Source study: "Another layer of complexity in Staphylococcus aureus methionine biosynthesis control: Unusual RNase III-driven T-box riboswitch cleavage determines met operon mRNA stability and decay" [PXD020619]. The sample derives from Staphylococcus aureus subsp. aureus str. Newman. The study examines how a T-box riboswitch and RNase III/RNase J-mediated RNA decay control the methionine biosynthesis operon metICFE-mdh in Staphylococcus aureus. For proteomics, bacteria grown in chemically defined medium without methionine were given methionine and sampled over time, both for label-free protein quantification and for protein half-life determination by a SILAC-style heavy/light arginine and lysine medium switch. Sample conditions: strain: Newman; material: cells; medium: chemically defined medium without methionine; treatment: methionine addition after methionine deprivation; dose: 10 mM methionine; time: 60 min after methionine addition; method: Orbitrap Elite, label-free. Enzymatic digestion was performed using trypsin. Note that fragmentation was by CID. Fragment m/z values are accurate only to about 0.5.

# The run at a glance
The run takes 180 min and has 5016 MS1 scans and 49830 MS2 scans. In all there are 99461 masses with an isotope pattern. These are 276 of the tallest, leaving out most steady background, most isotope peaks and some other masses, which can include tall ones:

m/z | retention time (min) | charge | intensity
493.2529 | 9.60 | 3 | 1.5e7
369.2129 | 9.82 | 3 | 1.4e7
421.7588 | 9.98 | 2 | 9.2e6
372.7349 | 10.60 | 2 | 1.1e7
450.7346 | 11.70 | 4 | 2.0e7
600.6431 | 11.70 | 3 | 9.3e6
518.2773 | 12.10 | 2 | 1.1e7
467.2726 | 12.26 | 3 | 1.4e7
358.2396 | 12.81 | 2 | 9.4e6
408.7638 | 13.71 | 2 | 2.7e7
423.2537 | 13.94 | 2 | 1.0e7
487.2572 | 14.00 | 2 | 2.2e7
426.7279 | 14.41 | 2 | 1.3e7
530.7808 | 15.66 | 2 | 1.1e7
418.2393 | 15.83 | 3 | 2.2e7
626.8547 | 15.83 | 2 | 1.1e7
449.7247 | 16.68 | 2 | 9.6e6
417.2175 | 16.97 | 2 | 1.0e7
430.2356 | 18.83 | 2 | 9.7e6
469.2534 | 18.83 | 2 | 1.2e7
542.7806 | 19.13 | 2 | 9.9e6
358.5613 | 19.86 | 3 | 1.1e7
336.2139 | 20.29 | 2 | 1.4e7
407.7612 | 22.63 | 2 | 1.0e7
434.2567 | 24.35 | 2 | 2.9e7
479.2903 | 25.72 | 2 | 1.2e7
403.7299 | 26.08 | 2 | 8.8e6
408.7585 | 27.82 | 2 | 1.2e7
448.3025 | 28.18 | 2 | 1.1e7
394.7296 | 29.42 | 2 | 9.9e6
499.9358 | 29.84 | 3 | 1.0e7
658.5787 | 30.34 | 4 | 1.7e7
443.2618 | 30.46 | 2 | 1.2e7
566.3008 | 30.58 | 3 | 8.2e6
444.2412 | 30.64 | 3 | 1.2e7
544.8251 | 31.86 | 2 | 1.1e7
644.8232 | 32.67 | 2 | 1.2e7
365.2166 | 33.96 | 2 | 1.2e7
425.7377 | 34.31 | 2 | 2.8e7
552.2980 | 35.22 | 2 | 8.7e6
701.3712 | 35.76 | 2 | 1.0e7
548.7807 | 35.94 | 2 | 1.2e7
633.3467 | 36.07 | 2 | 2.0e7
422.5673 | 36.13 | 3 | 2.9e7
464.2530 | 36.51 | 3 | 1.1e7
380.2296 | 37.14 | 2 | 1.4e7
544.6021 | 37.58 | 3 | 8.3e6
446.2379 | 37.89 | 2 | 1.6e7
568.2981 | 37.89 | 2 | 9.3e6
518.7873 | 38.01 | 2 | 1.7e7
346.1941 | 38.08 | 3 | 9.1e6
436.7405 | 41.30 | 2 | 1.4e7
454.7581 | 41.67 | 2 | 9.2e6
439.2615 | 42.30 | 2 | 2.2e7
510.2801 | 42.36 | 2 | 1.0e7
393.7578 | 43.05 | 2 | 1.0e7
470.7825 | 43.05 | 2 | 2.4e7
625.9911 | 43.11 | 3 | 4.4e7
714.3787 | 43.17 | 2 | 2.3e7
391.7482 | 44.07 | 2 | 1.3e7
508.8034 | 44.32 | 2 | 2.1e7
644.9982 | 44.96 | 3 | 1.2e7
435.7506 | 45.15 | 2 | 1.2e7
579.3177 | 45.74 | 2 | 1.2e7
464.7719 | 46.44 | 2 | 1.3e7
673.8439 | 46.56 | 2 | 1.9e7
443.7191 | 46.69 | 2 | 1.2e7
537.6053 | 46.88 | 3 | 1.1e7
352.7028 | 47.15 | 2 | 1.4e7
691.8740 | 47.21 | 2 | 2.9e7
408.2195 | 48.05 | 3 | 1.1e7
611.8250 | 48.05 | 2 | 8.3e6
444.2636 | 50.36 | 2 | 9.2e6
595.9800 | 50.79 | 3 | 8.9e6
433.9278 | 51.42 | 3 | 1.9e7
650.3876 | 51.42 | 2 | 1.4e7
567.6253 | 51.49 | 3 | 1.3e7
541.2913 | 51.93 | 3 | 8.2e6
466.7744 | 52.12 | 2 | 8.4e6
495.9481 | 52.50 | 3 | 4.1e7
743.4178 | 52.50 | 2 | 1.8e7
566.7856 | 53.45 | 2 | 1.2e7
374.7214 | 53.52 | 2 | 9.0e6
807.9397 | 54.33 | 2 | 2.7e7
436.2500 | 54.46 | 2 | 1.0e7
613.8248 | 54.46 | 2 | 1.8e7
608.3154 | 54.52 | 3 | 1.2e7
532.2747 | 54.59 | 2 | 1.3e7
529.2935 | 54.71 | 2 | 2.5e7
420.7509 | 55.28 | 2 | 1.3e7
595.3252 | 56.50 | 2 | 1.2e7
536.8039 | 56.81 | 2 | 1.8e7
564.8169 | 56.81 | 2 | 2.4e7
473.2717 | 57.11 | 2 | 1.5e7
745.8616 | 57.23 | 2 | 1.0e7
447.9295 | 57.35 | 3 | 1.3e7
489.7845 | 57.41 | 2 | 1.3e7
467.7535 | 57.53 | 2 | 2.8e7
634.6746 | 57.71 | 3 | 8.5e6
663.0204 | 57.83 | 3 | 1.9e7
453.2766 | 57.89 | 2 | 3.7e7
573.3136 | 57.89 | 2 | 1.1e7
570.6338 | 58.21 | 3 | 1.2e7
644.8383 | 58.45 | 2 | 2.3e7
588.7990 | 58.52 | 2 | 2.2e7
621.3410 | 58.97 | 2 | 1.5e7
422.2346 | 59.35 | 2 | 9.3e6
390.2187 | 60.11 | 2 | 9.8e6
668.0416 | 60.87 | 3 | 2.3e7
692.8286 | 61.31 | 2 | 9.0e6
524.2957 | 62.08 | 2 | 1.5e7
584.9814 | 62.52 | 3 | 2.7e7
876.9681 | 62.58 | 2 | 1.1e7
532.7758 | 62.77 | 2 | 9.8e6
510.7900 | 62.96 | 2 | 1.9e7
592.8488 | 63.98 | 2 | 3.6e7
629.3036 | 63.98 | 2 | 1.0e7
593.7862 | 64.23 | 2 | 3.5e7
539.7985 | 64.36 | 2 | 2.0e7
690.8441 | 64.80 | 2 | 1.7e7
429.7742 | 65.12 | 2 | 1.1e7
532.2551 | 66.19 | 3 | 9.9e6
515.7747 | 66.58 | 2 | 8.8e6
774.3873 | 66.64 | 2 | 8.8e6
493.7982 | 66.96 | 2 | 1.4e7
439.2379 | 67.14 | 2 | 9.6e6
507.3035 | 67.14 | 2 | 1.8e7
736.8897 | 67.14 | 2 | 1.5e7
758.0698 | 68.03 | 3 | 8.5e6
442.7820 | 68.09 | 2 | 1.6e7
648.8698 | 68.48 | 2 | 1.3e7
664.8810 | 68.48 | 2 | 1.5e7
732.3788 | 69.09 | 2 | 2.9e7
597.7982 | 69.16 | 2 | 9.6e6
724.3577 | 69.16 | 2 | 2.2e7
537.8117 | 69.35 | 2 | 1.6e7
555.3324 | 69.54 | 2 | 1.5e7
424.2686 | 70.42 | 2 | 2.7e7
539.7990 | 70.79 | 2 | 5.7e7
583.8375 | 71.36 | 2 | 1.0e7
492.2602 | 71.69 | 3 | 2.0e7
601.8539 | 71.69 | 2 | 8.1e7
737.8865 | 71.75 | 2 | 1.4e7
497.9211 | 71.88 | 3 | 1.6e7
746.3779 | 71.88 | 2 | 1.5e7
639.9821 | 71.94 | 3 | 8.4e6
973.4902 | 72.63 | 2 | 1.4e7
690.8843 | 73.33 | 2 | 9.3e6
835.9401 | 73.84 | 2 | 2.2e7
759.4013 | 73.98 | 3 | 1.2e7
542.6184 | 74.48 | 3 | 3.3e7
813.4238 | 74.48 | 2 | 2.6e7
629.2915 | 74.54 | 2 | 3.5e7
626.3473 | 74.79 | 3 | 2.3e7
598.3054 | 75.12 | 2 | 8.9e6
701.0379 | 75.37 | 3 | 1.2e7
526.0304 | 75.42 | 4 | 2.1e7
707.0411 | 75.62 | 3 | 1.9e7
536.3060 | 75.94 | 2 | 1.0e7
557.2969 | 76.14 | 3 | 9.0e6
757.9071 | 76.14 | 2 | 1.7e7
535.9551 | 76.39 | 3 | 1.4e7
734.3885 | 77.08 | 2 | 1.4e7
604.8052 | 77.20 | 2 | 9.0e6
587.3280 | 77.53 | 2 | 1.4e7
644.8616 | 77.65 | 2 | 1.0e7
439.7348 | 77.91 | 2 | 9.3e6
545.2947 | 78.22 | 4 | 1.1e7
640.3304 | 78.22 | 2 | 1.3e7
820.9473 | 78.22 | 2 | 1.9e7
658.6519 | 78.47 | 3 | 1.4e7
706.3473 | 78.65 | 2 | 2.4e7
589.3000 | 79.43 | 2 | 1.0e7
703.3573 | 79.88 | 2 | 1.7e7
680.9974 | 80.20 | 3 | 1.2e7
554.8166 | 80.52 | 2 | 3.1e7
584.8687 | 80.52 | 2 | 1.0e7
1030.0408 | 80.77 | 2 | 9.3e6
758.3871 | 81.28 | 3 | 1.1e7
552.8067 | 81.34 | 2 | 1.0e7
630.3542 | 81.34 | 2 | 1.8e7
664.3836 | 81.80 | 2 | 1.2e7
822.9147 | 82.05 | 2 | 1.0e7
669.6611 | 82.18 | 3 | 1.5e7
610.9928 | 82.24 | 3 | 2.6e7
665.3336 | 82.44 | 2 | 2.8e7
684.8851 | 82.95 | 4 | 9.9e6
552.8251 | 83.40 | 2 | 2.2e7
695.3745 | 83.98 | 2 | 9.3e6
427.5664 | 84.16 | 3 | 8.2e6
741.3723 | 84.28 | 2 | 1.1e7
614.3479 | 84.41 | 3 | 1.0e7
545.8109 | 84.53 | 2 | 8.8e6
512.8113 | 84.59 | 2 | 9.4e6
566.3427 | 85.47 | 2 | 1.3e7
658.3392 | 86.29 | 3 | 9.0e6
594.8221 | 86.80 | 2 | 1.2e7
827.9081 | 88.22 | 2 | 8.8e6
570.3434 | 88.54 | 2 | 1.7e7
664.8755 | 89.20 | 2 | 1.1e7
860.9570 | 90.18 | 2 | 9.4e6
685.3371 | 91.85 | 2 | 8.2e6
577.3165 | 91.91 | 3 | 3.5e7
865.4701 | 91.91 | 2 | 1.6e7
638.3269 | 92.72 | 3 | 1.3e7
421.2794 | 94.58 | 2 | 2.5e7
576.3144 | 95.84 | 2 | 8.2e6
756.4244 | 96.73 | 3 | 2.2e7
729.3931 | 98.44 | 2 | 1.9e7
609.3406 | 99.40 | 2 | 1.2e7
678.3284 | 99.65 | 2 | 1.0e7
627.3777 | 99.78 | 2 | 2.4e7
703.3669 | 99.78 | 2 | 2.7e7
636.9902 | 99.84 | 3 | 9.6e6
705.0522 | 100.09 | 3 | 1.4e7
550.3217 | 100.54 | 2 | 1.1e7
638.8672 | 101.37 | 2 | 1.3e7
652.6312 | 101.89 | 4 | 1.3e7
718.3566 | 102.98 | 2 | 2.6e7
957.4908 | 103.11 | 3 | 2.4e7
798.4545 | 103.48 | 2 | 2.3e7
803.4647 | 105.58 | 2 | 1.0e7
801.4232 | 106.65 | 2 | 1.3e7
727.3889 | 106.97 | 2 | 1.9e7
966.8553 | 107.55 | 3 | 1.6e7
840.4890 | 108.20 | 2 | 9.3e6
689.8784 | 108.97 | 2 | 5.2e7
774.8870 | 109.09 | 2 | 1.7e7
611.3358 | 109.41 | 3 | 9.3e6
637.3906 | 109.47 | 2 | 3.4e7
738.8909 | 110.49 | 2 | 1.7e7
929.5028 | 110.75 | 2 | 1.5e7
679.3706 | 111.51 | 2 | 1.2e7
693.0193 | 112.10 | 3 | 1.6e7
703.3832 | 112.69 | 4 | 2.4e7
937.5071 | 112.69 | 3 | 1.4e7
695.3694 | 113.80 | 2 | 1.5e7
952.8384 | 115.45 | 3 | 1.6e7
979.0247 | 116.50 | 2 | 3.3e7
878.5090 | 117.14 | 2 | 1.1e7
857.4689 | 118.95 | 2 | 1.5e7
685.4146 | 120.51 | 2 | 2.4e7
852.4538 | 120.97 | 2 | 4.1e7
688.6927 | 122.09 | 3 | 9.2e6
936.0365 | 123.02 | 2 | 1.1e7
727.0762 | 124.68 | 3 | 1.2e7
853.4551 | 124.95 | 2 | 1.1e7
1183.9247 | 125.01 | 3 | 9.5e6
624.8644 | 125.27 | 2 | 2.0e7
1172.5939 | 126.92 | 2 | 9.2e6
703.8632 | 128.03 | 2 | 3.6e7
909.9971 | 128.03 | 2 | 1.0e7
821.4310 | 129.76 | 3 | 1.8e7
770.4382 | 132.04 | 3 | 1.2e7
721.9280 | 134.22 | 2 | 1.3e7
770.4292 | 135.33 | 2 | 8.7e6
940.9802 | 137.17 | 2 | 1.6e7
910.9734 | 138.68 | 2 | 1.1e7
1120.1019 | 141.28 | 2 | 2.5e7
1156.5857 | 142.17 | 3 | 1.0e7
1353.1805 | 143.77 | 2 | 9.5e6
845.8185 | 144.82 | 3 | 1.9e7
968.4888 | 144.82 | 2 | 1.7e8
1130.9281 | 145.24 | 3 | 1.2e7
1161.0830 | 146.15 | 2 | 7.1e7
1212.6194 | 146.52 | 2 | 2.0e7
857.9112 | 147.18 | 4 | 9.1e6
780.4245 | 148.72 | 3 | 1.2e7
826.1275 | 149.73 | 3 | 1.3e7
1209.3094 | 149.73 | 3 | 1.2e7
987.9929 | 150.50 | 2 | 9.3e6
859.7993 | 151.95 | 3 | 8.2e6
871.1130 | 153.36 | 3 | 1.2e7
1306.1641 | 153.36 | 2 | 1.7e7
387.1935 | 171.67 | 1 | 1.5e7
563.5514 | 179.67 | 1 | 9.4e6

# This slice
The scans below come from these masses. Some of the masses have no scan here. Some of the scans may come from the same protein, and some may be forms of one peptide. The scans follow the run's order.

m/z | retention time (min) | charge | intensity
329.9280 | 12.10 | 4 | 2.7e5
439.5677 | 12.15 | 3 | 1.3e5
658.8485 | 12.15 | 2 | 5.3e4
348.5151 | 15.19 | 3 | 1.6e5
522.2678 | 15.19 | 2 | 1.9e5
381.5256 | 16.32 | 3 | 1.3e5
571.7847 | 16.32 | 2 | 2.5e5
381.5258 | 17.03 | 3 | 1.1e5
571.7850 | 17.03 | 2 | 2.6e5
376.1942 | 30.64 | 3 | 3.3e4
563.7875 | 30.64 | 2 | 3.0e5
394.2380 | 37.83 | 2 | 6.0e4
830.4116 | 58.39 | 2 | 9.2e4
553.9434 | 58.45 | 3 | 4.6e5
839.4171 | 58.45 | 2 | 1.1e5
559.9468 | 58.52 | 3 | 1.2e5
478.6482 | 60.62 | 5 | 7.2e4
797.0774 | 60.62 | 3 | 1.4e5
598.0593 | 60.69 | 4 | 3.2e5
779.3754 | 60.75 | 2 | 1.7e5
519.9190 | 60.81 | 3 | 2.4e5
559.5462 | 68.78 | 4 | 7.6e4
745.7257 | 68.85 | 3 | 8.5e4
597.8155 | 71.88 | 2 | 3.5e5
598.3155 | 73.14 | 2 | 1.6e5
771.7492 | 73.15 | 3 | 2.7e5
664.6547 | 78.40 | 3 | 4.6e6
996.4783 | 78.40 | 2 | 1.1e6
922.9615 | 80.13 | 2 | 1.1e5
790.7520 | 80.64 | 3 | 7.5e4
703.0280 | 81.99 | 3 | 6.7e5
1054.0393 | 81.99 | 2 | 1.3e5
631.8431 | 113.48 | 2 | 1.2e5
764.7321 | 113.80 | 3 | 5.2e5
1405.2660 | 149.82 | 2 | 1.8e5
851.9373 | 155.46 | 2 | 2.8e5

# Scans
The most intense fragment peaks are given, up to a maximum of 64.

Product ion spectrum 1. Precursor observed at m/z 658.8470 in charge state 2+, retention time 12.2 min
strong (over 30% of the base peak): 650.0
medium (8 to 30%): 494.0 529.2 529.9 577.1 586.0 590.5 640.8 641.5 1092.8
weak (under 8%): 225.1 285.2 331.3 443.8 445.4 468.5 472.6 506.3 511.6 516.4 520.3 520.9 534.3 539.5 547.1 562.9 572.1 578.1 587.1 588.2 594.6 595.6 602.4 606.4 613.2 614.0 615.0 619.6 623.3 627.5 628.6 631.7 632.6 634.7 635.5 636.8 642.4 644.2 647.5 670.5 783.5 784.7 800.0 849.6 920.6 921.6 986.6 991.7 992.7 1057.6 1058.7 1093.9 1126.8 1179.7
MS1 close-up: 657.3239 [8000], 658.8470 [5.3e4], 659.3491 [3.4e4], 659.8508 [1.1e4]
Peak annotations:
parent-18^2 650.0
b11^2 586.0
y11^2 590.5
b11-18^2 577.1
y10 1092.8
b9^2 494.0
y8 920.6
b6 647.5
y7 783.5
y6 670.5
y8 iso1 921.6
b8 849.6
b5-18 516.4
y9 991.7
y10 iso1 1093.9
y4 468.5
b10 1057.6
b2 225.1
a5 506.3
b9 986.6
y11 1179.7
b10 iso1 1058.7
y7 iso1 784.7
y5 539.5
Best match: HSTAHLMAHAIK (99%)
From: Threonine--tRNA ligase (thrS, A6QHL6)

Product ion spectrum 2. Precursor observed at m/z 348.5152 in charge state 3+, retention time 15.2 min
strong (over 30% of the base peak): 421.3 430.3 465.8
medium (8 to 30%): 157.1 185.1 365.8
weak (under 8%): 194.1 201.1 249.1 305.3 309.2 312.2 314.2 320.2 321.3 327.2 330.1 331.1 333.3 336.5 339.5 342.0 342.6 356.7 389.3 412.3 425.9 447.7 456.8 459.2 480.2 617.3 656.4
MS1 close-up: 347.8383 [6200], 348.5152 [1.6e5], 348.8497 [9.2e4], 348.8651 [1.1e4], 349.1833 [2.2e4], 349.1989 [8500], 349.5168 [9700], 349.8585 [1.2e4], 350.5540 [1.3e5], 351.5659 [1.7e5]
Peak annotations:
y8^2 465.8
y7^2 430.3
y7-18^2 421.3
y6^2 365.8
b2 185.1
y8-18^2 456.8
y5^2 309.2
parent-18^3 342.6
b3 314.2
y5 617.3
Best match: IAELGTM[Oxidation]HR (99%)
From: Threonine--tRNA ligase (thrS, A6QHL6)

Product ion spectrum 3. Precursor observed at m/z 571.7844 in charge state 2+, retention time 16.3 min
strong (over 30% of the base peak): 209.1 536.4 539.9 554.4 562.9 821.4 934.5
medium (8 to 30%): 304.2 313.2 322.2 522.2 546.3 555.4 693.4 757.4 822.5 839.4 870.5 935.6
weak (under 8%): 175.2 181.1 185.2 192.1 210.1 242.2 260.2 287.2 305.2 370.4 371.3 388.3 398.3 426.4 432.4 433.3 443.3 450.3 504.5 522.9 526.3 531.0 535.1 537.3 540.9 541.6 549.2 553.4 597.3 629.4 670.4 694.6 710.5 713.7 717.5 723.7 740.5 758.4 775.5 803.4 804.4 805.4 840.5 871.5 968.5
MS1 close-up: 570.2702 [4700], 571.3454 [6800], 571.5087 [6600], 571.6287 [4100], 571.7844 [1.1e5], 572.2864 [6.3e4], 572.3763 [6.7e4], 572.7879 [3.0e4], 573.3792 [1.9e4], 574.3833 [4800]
Peak annotations:
y7 934.5
y8^2 536.4
y6 821.4
b2 209.1
parent-18^2 562.9
b3 322.2
y2 or b3-18 304.2
b7 839.4
y7 iso1 935.6
y5 693.4
y4 546.3
y6 iso1 822.5
b4 450.3
y6-17 804.4
b6 710.5
b8 968.5
b5 597.3
y6-18 803.4
b7 iso1 840.5
a2 181.1
y5 iso1 694.6
y1 175.2
y6-17 iso1 805.4
y2-17 287.2
Best match: AHLQM[Oxidation]LEER (99%)
From: Threonine--tRNA ligase (thrS, A6QHL6)

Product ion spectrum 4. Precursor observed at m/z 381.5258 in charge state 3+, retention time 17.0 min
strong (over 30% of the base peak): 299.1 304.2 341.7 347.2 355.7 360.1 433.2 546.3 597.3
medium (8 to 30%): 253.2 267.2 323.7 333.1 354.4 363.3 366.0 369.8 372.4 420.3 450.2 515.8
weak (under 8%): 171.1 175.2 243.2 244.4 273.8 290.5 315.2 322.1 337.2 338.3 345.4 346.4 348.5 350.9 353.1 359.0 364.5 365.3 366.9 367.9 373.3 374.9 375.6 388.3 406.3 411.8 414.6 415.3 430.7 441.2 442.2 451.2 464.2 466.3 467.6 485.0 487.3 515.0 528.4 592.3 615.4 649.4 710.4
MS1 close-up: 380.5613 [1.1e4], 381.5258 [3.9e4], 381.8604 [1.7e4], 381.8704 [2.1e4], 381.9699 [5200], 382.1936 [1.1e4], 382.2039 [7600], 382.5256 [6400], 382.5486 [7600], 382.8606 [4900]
Same neutral mass as scan 3, in a different charge state. Recurring here: scan 3's b3, b4, b5, b6, y1 and y4.
Peak annotations:
y3 433.2
b5^2 299.1
y4 546.3
b6^2 355.7
b5 597.3
y2 304.2
y5^2 347.2
b7^2 420.3
b4 450.2
y3-18 415.3
b3 322.1
b6 710.4
b4 iso1 451.2
y1 175.2
Best match: AHLQM[Oxidation]LEER (99%)
From: Threonine--tRNA ligase (thrS, A6QHL6)

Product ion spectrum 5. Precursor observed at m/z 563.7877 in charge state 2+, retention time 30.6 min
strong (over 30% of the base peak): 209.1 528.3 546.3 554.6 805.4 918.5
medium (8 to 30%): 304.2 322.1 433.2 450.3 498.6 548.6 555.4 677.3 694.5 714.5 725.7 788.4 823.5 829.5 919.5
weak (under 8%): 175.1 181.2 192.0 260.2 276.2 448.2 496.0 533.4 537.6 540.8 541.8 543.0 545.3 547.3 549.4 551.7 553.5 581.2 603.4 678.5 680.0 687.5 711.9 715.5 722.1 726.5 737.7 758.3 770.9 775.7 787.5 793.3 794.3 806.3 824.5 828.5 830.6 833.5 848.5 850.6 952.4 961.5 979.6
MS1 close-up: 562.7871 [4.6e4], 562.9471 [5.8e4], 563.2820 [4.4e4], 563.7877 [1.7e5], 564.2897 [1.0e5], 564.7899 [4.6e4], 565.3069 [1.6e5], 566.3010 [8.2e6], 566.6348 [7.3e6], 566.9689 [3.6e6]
Against scan 3, this peptide measures about 15.99 Da lighter. Recurring here: scan 3's b2, b3, b4, y1 and y4. Moved by the same mass: that scan's b5 to 581.2, b6 to 694.5, b7 to 823.5, b8 to 952.4, y5 to 677.3.
Peak annotations:
y7 918.5
y4 546.3
y6 805.4
parent-18^2 554.6
b2 209.1
y8^2 528.3
b3 322.1
y2 or b3-18 304.2
y5 677.3
b7 823.5
y3 433.2
y7 iso1 919.5
b4 450.3
b6 694.5
y6-17 788.4
b5 581.2
b8 952.4
a2 181.2
y5 iso1 678.5
y4 iso1 547.3
b7 iso1 824.5
y1 175.1
Best match: AHLQMLEER (99%)
From: Threonine--tRNA ligase (thrS, A6QHL6)

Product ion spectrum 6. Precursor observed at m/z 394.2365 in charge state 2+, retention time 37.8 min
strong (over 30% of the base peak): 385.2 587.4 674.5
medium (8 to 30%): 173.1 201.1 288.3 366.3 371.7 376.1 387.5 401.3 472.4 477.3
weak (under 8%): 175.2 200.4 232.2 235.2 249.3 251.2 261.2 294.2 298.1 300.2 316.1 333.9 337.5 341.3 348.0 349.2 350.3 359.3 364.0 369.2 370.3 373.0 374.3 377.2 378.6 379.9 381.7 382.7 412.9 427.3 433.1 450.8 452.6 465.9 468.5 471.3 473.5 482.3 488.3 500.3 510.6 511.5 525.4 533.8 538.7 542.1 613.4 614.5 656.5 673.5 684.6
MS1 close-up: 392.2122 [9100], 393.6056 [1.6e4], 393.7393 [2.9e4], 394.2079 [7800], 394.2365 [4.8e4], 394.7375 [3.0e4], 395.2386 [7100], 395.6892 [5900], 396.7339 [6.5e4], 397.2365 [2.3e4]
Peak annotations:
y5 587.4
parent-18^2 385.2
y6 674.5
b2 201.1
y4 472.4
y3 401.3
a2 173.1
y2 288.3
b5 500.3
y1 175.2
b3 316.1
b6 613.4
b3-18 298.1
y6-18 656.5
b5-18 482.3
y4 iso1 473.5
Best match: ISDALIR (99%)
From: Uncharacterized protein (NWMN_0671, A0A0H3KBG1)

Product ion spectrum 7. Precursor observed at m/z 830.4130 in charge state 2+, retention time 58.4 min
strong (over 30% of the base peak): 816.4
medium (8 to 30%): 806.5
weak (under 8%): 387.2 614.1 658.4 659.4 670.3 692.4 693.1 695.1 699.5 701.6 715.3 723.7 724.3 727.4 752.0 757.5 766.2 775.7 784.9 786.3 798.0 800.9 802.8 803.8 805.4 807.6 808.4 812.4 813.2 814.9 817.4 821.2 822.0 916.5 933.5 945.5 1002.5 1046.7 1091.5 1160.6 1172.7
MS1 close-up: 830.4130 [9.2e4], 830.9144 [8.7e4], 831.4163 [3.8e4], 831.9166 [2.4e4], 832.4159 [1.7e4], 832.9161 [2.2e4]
Peak annotations:
y6 658.4
y10 1160.6
y7 805.4
y8-17 916.5
b6 727.4
y8 933.5
b8 1002.5
y6 iso1 659.4
Best match: M[Oxidation]E[Dehydrated]QINIQFPDGNKK (85%) / another sequence or form (15%)
From: Threonine--tRNA ligase (thrS, A6QHL6)

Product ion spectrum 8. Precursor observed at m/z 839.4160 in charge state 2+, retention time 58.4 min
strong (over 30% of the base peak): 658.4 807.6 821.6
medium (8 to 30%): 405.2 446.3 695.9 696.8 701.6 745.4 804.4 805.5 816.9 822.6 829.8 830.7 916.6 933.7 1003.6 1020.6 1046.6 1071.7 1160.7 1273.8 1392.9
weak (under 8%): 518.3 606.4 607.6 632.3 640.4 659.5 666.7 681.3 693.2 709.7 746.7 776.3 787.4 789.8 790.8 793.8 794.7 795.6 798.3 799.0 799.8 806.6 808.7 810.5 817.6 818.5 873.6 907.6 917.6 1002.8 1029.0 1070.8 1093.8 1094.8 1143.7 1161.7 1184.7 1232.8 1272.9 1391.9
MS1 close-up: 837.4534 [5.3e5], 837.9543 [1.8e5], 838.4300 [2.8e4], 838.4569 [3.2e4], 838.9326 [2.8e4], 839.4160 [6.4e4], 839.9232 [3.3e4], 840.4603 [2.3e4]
Against scan 7, this peptide measures about 18.01 Da heavier. Shared peaks include that scan's y6, y7, y8 and y10. Shifted by that mass: scan 7's b6 to 745.4, b8 to 1020.6.
Peak annotations:
y6 658.4
parent-18^2 830.7
y7 805.5
y10 1160.7
y8 933.7
b3 405.2
y12^2 701.6
y8-17 916.6
y11 1273.8
b6 745.4
y4 446.3
b8 1020.6
b8-17 1003.6
y9 1046.6
y7 iso1 806.6
y6 iso1 659.5
y10-17 1143.7
b4 518.3
y8-17 iso1 917.6
b5 632.3
y6-18 640.4
b7 873.6
y10 iso1 1161.7
y7-18 787.4
Best match: M[Oxidation]EQINIQFPDGNKK (99%)
From: Threonine--tRNA ligase (thrS, A6QHL6)

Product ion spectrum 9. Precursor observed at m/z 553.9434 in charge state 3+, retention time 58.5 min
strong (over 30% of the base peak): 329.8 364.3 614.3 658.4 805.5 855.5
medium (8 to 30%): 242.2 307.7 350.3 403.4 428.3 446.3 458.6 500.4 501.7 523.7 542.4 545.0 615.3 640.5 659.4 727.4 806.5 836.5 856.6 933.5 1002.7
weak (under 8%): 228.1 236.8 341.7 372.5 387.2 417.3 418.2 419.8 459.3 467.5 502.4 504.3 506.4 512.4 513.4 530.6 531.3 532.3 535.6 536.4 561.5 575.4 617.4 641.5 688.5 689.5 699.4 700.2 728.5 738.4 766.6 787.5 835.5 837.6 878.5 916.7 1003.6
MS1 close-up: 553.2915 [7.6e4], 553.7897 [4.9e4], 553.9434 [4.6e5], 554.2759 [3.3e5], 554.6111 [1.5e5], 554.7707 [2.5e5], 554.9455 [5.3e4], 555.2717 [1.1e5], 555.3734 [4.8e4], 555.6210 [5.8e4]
The same neutral mass as scan 7, in a different charge state and at about the same time. Recurring here: that scan's b6, y6, y7 and y8.
Peak annotations:
y6 658.4
b5 614.3
y7 805.5
b7 855.5
y6^2 329.8
b6^2 364.3
b6 727.4
y6 iso1 659.4
b8^2 501.7
b5 iso1 615.3
b4 500.4
y7 iso1 806.5
y7^2 403.4
b7 iso1 856.6
b5^2 307.7
y4-18 or b7^2 428.3
y4 446.3
y8 933.5
y9^2 523.7
y6-18 640.5
b6 iso1 728.5
y5 561.5
b3 387.2
y7-18 787.5
y8^2 467.5
Best match: M[Oxidation]E[Dehydrated]QINIQFPDGNKK (85%) / another sequence or form (15%)
From: Threonine--tRNA ligase (thrS, A6QHL6)

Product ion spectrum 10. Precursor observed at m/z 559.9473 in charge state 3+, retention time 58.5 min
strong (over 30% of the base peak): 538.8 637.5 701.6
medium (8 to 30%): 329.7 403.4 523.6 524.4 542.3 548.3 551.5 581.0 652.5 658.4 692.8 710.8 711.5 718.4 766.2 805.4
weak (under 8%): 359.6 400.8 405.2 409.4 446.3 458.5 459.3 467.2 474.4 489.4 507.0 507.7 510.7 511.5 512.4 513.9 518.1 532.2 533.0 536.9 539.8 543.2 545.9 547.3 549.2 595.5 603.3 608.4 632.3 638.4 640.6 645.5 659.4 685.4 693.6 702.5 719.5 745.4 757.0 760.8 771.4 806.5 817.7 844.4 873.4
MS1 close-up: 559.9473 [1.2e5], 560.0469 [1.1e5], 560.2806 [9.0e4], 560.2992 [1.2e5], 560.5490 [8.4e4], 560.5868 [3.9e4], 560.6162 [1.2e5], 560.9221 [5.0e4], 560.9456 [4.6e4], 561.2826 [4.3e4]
Same neutral mass as scan 8, at another charge and at about the same time. Shared peaks include that scan's b3, b5, b6, b7, y4, y6, y7 and y12^2.
Peak annotations:
y11^2 637.5
y12^2 701.6
y6 658.4
y10^2 581.0
y9^2 523.6
y6^2 329.7
y7 805.4
y7^2 403.4
y13^2 or b13^2 766.2
b7 873.4
b5 632.3
y6 iso1 659.4
b3 405.2
b6 745.4
y7 iso1 806.5
y4 446.3
Best match: M[Oxidation]EQINIQFPDGNKK (99%)
From: Threonine--tRNA ligase (thrS, A6QHL6)

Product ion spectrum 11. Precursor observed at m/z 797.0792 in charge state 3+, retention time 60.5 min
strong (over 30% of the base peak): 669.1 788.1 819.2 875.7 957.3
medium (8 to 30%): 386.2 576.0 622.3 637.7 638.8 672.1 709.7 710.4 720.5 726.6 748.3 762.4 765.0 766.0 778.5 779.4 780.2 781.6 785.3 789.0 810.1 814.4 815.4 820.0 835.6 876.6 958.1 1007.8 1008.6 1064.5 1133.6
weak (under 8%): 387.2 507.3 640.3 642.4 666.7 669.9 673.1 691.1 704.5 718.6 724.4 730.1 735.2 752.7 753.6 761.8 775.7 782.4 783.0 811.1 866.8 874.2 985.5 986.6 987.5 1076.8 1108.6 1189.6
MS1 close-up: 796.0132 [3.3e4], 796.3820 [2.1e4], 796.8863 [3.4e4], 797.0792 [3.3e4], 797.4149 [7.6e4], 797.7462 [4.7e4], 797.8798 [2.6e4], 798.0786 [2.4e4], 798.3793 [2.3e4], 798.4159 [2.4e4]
Peak annotations:
y14^2 819.2
y15^2 875.7
y16^2 957.3
y11^2 669.1
y17^2 1007.8
y17^3 672.1
y9^2 576.0
y13-18^2 781.6
y12^2 726.6
y19^3 or b13-18^2 748.3
y6 720.5
b5-18 622.3
y18^2 1064.5
b14^2 835.6
y9-17 1133.6
b5 640.3
Best match: FDLTYIGQDGEHHRPVVIHR (99%)
From: Threonine--tRNA ligase (thrS, A6QHL6)

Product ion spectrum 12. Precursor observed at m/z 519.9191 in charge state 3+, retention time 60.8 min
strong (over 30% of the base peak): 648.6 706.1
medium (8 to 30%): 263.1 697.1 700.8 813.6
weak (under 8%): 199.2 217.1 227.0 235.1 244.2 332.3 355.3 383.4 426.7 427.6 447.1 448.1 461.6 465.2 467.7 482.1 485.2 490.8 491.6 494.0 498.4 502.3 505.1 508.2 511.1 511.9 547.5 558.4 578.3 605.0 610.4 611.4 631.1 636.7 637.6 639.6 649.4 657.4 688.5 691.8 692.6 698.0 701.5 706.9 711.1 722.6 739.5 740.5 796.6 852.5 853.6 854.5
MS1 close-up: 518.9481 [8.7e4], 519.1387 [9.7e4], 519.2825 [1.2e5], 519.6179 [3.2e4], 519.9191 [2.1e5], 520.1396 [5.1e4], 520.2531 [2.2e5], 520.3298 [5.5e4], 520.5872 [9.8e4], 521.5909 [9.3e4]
Peak annotations:
y11^2 648.6
y12^2 706.1
b2 263.1
a2 235.1
y5 610.4
y7 852.5
y6 739.5
y8^2 490.8
y7 iso1 853.6
y6 iso1 740.5
y5 iso1 611.4
Best match: FDSDIQLEYN[Deamidated]GKK (95%)
From: Phosphocarrier protein HPr (ptsH, P0A0E3)

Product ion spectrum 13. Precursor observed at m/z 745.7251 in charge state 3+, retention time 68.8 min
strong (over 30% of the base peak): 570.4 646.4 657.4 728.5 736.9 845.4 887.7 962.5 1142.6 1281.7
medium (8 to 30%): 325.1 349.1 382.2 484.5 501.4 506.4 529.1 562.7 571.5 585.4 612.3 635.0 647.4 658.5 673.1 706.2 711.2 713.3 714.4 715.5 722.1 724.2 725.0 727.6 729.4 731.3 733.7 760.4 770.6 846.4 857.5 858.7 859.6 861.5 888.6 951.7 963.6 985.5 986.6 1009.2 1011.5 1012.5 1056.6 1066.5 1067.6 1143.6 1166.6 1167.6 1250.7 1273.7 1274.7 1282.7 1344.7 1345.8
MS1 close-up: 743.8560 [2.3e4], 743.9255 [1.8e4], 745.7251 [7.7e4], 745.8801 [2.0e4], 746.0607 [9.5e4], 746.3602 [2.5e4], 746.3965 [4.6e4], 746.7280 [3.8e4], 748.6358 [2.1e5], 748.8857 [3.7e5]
Peak annotations:
y17^2 887.7
y6 657.4
y5 570.4
y10^2 529.1
y8 857.5
y7 770.6
y19^2 1009.2
b14^2 733.7
y6 iso1 658.5
b10 1066.5
y9 985.5
y18^2 951.7
y5 iso1 571.5
y10 1056.6
y11^2 585.4
y9 iso1 986.6
b12 1250.7
Best match: AFDKGTTTEDIAQSISPGLRK (99%)
From: Threonine--tRNA ligase (thrS, A6QHL6)

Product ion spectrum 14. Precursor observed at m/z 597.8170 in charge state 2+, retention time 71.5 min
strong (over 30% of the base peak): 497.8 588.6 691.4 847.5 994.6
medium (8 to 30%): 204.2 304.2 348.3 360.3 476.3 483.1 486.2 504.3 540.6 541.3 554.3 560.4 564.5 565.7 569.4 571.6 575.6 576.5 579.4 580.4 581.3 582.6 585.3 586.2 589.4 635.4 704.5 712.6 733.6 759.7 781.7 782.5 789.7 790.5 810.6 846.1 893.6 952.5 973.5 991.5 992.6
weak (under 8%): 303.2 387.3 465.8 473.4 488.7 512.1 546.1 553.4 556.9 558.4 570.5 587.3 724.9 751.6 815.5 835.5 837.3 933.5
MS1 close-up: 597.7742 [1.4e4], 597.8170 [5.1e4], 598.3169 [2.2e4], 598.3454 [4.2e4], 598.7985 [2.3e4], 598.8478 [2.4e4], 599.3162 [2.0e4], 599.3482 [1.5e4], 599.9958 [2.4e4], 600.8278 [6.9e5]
Peak annotations:
y10^2 497.8
y7 691.4
parent-18^2 588.6
y9 847.5
y10 994.6
y6 560.4
b10 991.5
b5-18 486.2
y11^2 554.3
y8 790.5
b5 504.3
b10-18 973.5
b3 348.3
y2 204.2
y4 360.3
a5 476.3
b6 635.4
y3 303.2
y5 473.4
b8 835.5
b4-18 387.3
Best match: SIM[Oxidation]GVMSLGVGK (99%)
From: Phosphocarrier protein HPr (ptsH, P0A0E3)

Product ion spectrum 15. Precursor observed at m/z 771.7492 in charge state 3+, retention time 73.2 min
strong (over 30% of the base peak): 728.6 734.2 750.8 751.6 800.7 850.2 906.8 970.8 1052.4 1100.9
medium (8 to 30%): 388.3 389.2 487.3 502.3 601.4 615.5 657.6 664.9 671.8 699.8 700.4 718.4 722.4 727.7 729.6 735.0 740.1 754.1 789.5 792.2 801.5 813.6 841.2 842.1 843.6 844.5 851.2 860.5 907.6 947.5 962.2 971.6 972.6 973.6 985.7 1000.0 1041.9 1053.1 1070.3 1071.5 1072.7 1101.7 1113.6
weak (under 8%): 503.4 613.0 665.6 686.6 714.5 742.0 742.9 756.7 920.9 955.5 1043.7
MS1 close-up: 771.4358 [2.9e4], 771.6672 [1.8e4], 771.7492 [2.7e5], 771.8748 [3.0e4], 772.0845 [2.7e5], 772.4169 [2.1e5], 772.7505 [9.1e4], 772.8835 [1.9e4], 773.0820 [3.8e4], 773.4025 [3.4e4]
Peak annotations:
y15^2 or b15^2 850.2
y18^2 1052.4
y16^2 906.8
y19^3 734.2
y17^2 970.8
y14^2 800.7
y13^2 750.8
y19^2 1100.9
y7 843.6
y8 972.6
b4 502.3
y5 or b5 615.5
y9 1071.5
y12^2 722.4
b9 985.7
y4 487.3
y3 388.3
b7 813.6
b19^2 1070.3
y7 iso1 844.5
y11^2 664.9
y8 iso1 973.6
y9 iso1 1072.7
b4 iso1 503.4
y13-18^2 742.0
b11-18^2 613.0
y8-17 955.5
b6 714.5
a6 686.6
Best match: IPYQIVVGDKEVENNQVNVR (90%)
From: Threonine--tRNA ligase (thrS, A6QHL6)

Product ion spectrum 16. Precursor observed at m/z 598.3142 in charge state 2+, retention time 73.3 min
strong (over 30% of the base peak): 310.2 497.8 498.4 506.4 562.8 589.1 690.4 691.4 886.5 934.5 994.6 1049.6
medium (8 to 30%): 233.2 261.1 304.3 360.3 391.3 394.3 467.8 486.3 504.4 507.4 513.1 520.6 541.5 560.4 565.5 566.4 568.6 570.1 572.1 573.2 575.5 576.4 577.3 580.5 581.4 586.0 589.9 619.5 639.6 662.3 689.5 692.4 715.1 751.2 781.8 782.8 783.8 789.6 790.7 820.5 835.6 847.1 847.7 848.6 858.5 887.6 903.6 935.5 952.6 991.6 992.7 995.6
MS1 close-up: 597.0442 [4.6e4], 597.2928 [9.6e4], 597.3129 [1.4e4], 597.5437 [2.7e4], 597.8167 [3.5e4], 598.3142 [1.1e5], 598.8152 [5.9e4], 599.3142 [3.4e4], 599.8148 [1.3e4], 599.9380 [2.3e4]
Peak annotations:
parent-18^2 589.1
y10^2 497.8
y7 691.4
y10 994.6
b5 504.4
y9 847.7
b10 991.6
y4 360.3
y6 560.4
y7 iso1 692.4
y8 790.7
y9 iso1 848.6
b8 835.6
y10 iso1 995.6
b10 iso1 992.7
b5-18 486.3
Best match: SIM[Oxidation]GVMSLGVGK selected as M+1 (98%)
From: Phosphocarrier protein HPr (ptsH, P0A0E3)

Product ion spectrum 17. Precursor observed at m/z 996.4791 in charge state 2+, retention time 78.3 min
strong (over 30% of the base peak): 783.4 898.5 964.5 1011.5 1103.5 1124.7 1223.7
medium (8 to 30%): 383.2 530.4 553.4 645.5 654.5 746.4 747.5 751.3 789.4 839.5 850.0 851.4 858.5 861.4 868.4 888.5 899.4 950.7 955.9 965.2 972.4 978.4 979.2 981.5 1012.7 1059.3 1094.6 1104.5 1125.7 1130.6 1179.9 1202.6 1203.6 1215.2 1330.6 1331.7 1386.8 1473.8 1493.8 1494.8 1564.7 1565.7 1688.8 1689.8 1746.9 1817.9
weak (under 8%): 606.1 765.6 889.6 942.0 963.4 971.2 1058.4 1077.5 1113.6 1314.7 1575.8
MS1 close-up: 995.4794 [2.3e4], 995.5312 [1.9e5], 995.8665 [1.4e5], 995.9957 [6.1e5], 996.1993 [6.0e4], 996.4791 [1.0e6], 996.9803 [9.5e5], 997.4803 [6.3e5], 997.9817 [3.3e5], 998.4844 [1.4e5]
Peak annotations:
b8-17 964.5
y10 1124.7
y8 898.5
y11 1223.7
y9 1011.5
y7 783.4
y10 iso1 1125.7
y12 1386.8
y13 1473.8
b7-17 851.4
y6 654.5
b8 981.5
y9 iso1 1012.7
b16 1817.9
b7 868.4
y3 383.2
y8 iso1 899.4
b9 1094.6
y15^2 858.5
b6-18 751.3
b15 1746.9
y5 553.4
b8-18 963.4
b5 606.1
b9-17 1077.5
y7-18 765.6
Best match: M[Oxidation]EQNSYVIIDETGIHAR (99%)
From: Phosphocarrier protein HPr (ptsH, P0A0E3)

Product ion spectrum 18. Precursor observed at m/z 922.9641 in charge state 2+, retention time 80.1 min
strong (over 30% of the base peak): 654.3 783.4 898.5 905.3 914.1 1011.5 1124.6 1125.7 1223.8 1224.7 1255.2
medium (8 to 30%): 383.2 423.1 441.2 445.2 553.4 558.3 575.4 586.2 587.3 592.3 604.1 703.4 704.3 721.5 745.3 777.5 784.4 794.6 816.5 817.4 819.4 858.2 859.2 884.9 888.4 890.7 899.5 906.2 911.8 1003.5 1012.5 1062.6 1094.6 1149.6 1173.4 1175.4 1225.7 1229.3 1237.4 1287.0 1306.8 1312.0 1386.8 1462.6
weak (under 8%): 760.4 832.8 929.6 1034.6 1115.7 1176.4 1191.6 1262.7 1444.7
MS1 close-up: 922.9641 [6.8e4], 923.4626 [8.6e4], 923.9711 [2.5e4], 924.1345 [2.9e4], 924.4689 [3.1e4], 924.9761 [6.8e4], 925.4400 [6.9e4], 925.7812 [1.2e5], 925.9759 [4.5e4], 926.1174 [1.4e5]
Compared with scan 17, this peptide measures about 147.03 Da lighter. Shared peaks include scan 17's y5, y6, y7, y8, y9, y10, y11 and y12.
Peak annotations:
y10 1124.6
y9 1011.5
y8 898.5
parent-18^2 914.1
y11 1223.8
y10 iso1 1125.7
y7 783.4
y11 iso1 1224.7
y6 654.3
y9 iso1 1012.5
b7-18 816.5
y8 iso1 899.5
y5 553.4
y14^2 794.6
y12 1386.8
y3 383.2
y7 iso1 784.4
b13 1462.6
b4-18 441.2
b9 1062.6
b10 1191.6
b8-18 929.6
a9 1034.6
b13-18 1444.7
Best match: EQNSYVIIDETGIHAR (99%)
From: Phosphocarrier protein HPr (ptsH, P0A0E3)

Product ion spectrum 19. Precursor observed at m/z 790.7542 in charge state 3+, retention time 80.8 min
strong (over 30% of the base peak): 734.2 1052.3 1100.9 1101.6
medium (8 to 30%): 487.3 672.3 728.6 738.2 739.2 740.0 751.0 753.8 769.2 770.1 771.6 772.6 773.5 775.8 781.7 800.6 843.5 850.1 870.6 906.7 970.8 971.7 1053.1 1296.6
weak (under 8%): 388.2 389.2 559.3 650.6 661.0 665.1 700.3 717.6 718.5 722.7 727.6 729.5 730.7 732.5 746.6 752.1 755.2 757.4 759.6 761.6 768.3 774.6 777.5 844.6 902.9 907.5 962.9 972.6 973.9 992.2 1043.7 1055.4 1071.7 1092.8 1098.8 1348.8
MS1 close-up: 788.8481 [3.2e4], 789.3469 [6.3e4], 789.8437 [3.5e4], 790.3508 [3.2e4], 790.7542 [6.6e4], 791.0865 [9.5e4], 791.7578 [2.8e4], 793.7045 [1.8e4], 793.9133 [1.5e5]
Relative to scan 15, the neutral mass is about 57.01 Da heavier. Shared peaks include that scan's y11^2, y13^2, y14^2, y16^2, y17^2, y18^2, y19^2 and y19^3. Shifted by that mass, divided by the ion's charge: scan 15's b4 to 559.3, b6 to 771.6, b7 to 870.6, b19^2 to 1098.8.
Peak annotations:
y19^2 1100.9
y18^2 1052.3
y19^3 734.2
y15^2 850.1
y16^2 906.7
y13^2 751.0
y17^2 970.8
y7 843.5
y14^2 800.6
y4 487.3
b5 672.3
b6 771.6
b7 870.6
b4 559.3
y11^2 665.1
b11^2 650.6
y9 1071.7
y7 iso1 844.6
y3 388.2
b17^2 992.2
b19^2 1098.8
Best match: [Carbamidomethyl]-IPYQIVVGDKEVENNQVNVR (80%) / another sequence or form (20%)
From: Threonine--tRNA ligase (thrS, A6QHL6), if the peptide is right

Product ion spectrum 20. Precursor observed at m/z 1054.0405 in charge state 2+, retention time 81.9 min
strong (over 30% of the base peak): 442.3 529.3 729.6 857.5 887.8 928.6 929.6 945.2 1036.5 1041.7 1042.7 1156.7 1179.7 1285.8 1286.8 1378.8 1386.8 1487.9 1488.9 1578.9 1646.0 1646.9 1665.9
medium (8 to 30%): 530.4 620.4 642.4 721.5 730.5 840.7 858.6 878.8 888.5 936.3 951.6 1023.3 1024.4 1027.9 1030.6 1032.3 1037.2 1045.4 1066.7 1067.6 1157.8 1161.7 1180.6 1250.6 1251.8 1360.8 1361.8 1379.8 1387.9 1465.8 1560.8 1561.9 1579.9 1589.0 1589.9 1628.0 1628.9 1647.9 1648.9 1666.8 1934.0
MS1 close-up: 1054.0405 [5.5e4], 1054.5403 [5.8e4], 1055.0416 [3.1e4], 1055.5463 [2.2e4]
Compared with scan 13, the neutral mass is about 128.09 Da lighter. Recurring here: that scan's b10 and b12. Shifted by that mass: that scan's y5 to 442.3 (y4 here), y6 to 529.3 (y5 here), y7 to 642.4 (y6 here), y8 to 729.6 (y7 here), y9 to 857.5 (y8 here).
Peak annotations:
y10 1041.7
y17^2 887.8
y9 928.6
y16 1646.0
y7 729.6
y5 529.3
y11 1156.7
y13 1386.8
y8 857.5
y16 iso1 1646.9
y4 442.3
y14 1487.9
y12 1285.8
b15 1578.9
y14 iso1 1488.9
y10 iso1 1042.7
y18^2 945.2
b11 1179.7
y12 iso1 1286.8
b16 1665.9
y9 iso1 929.6
b13 1378.8
y13 iso1 1387.9
y15 1589.0
y11 iso1 1157.8
b15 iso1 1579.9
parent-18^2 1045.4
b13 iso1 1379.8
b10 1066.7
b16 iso1 1666.8
y7 iso1 730.5
b15-18 1560.8
y8 iso1 858.6
b12 1250.6
y18-18^2 936.3
y5 iso1 530.4
b11-18 1161.7
y15 iso1 1589.9
y6 642.4
b11 iso1 1180.6
b12 iso1 1251.8
b10 iso1 1067.6
b9 951.6
b13-18 1360.8
b14 1465.8
y16-18 1628.0
b6 620.4
b13-18 iso1 1361.8
b7 721.5
Best match: AFDKGTTTEDIAQSISPGLR (99%)
From: Threonine--tRNA ligase (thrS, A6QHL6)

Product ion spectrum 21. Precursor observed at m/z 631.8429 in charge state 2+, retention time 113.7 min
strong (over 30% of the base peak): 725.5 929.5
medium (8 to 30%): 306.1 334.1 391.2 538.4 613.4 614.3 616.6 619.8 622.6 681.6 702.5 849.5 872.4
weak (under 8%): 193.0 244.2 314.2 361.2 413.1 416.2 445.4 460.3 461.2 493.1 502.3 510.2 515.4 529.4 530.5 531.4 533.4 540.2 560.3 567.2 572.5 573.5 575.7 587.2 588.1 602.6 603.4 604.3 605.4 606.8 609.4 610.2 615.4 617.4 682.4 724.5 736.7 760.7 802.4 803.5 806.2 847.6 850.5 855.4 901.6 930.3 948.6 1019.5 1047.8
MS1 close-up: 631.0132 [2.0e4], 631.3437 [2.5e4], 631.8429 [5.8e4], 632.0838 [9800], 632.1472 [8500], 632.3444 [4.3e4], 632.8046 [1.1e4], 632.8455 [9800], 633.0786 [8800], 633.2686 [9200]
Peak annotations: no ion series assigned
Best match: none found

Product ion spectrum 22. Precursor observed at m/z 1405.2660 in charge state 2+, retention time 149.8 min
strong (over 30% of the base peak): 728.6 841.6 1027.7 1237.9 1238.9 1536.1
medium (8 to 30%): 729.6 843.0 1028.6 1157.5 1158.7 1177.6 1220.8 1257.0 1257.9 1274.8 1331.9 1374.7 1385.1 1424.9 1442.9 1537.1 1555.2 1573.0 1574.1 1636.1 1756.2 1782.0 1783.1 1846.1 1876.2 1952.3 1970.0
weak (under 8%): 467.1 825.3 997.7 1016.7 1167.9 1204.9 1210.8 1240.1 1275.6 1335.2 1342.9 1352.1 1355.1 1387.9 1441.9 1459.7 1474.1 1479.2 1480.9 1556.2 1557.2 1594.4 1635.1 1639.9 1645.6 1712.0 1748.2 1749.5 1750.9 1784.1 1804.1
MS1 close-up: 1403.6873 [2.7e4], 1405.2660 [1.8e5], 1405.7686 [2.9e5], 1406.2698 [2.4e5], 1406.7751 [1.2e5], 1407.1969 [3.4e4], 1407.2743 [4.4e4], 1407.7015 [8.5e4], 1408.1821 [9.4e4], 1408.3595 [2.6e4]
Peak annotations:
y11 1237.9
y8 841.6
y11 iso1 1238.9
y15 1536.1
y7 728.6
y9 1027.7
b15 1573.0
y15 iso1 1537.1
b11-17 1257.9
b17 1783.1
b11 1274.8
b14-17 1442.9
y9 iso1 1028.6
b15 iso1 1574.1
y7 iso1 729.6
b12 1331.9
y18 1876.2
b18-17 1952.3
y11-17 1220.8
y16 1635.1
y14 1479.2
y17 1748.2
b17 iso1 1784.1
y23-18^2 1210.8
b14-18 1441.9
b11 iso1 1275.6
Best match: ELELFTNSQLVGAGLPLWLPNGATIR (90%)
From: Threonine--tRNA ligase (thrS, A6QHL6)

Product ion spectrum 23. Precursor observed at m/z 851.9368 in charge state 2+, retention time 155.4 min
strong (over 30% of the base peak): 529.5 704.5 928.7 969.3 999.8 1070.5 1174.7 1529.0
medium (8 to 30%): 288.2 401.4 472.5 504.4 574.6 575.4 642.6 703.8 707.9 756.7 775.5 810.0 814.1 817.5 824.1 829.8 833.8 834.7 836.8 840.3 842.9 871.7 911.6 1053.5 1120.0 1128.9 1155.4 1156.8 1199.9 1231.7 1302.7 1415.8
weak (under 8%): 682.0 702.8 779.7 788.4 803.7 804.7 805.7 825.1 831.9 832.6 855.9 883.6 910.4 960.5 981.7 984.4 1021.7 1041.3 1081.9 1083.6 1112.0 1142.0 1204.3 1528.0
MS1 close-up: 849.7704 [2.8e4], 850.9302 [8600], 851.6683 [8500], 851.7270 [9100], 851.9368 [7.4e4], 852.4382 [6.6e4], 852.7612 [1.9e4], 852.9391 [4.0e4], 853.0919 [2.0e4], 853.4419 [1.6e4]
Peak annotations:
y9 928.7
b11 1174.7
y5 529.5
b15 1529.0
b7 775.5
b14 1415.8
y6 642.6
parent-18^2 842.9
y11 1156.8
y9-17 911.6
Best match: [Carbamidomethyl]-GTTTEDIAQSISPGLR (35%) / another sequence or form (65%)
From: Threonine--tRNA ligase (thrS, A6QHL6), if the peptide is right

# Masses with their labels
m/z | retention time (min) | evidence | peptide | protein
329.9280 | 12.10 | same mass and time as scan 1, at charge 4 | HSTAHLMAHAIK | thrS
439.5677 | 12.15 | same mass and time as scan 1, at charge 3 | HSTAHLMAHAIK | thrS
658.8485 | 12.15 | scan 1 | HSTAHLMAHAIK | thrS
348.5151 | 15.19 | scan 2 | IAELGTM[Oxidation]HR | thrS
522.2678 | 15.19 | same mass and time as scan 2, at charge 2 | IAELGTM[Oxidation]HR | thrS
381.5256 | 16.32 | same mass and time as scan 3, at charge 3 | AHLQM[Oxidation]LEER | thrS
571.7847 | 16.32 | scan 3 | AHLQM[Oxidation]LEER | thrS
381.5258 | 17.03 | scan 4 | AHLQM[Oxidation]LEER | thrS
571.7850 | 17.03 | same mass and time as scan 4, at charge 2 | AHLQM[Oxidation]LEER | thrS
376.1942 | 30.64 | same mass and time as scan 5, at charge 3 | AHLQMLEER | thrS
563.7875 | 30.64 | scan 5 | AHLQMLEER | thrS
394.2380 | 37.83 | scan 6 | ISDALIR | Uncharacterized protein (A0A0H3KBG1)
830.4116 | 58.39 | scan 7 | M[Oxidation]E[Dehydrated]QINIQFPDGNKK | thrS
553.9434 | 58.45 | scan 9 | M[Oxidation]E[Dehydrated]QINIQFPDGNKK | thrS
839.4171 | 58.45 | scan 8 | M[Oxidation]EQINIQFPDGNKK | thrS
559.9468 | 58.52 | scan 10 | M[Oxidation]EQINIQFPDGNKK | thrS
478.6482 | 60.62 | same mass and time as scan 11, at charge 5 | FDLTYIGQDGEHHRPVVIHR | thrS
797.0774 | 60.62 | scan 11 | FDLTYIGQDGEHHRPVVIHR | thrS
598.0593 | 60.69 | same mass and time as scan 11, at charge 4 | FDLTYIGQDGEHHRPVVIHR | thrS
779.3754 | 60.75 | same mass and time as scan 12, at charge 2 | FDSDIQLEYN[Deamidated]GKK | ptsH
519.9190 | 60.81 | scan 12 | FDSDIQLEYN[Deamidated]GKK | ptsH
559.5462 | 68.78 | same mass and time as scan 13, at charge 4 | AFDKGTTTEDIAQSISPGLRK | thrS
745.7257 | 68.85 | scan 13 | AFDKGTTTEDIAQSISPGLRK | thrS
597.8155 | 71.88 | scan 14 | SIM[Oxidation]GVMSLGVGK | ptsH
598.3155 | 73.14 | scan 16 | SIM[Oxidation]GVMSLGVGK selected as M+1 | ptsH
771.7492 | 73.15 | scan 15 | IPYQIVVGDKEVENNQVNVR | thrS
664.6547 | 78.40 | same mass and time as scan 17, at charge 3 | M[Oxidation]EQNSYVIIDETGIHAR | ptsH
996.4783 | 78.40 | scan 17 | M[Oxidation]EQNSYVIIDETGIHAR | ptsH
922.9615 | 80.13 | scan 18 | EQNSYVIIDETGIHAR | ptsH
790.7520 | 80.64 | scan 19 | [Carbamidomethyl]-IPYQIVVGDKEVENNQVNVR (uncertain) | thrS, if the peptide is right
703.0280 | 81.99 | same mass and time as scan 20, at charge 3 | AFDKGTTTEDIAQSISPGLR | thrS
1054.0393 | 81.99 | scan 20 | AFDKGTTTEDIAQSISPGLR | thrS
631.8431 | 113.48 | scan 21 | unknown | -
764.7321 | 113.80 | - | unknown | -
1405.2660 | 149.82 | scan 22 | ELELFTNSQLVGAGLPLWLPNGATIR | thrS
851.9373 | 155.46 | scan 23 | [Carbamidomethyl]-GTTTEDIAQSISPGLR (only a guess) | thrS, if the peptide is right

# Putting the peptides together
- Scans 1, 2, 3, 4, 5, 7, 8, 9, 10, 11, 13, 15, 20 and 22: 9 peptides of Threonine--tRNA ligase (thrS, A6QHL6). These scans cover residues 1-35, 75-86, 230-238, 249-274, 357-365, 499-518 and 597-616 of its 645 residues. Scans 19 and 23 may belong here too.
- Scans 12, 14, 16, 17 and 18: 4 peptides of Phosphocarrier protein HPr (ptsH, P0A0E3). These scans cover residues 1-17, 29-41 and 46-57 of its 88 residues.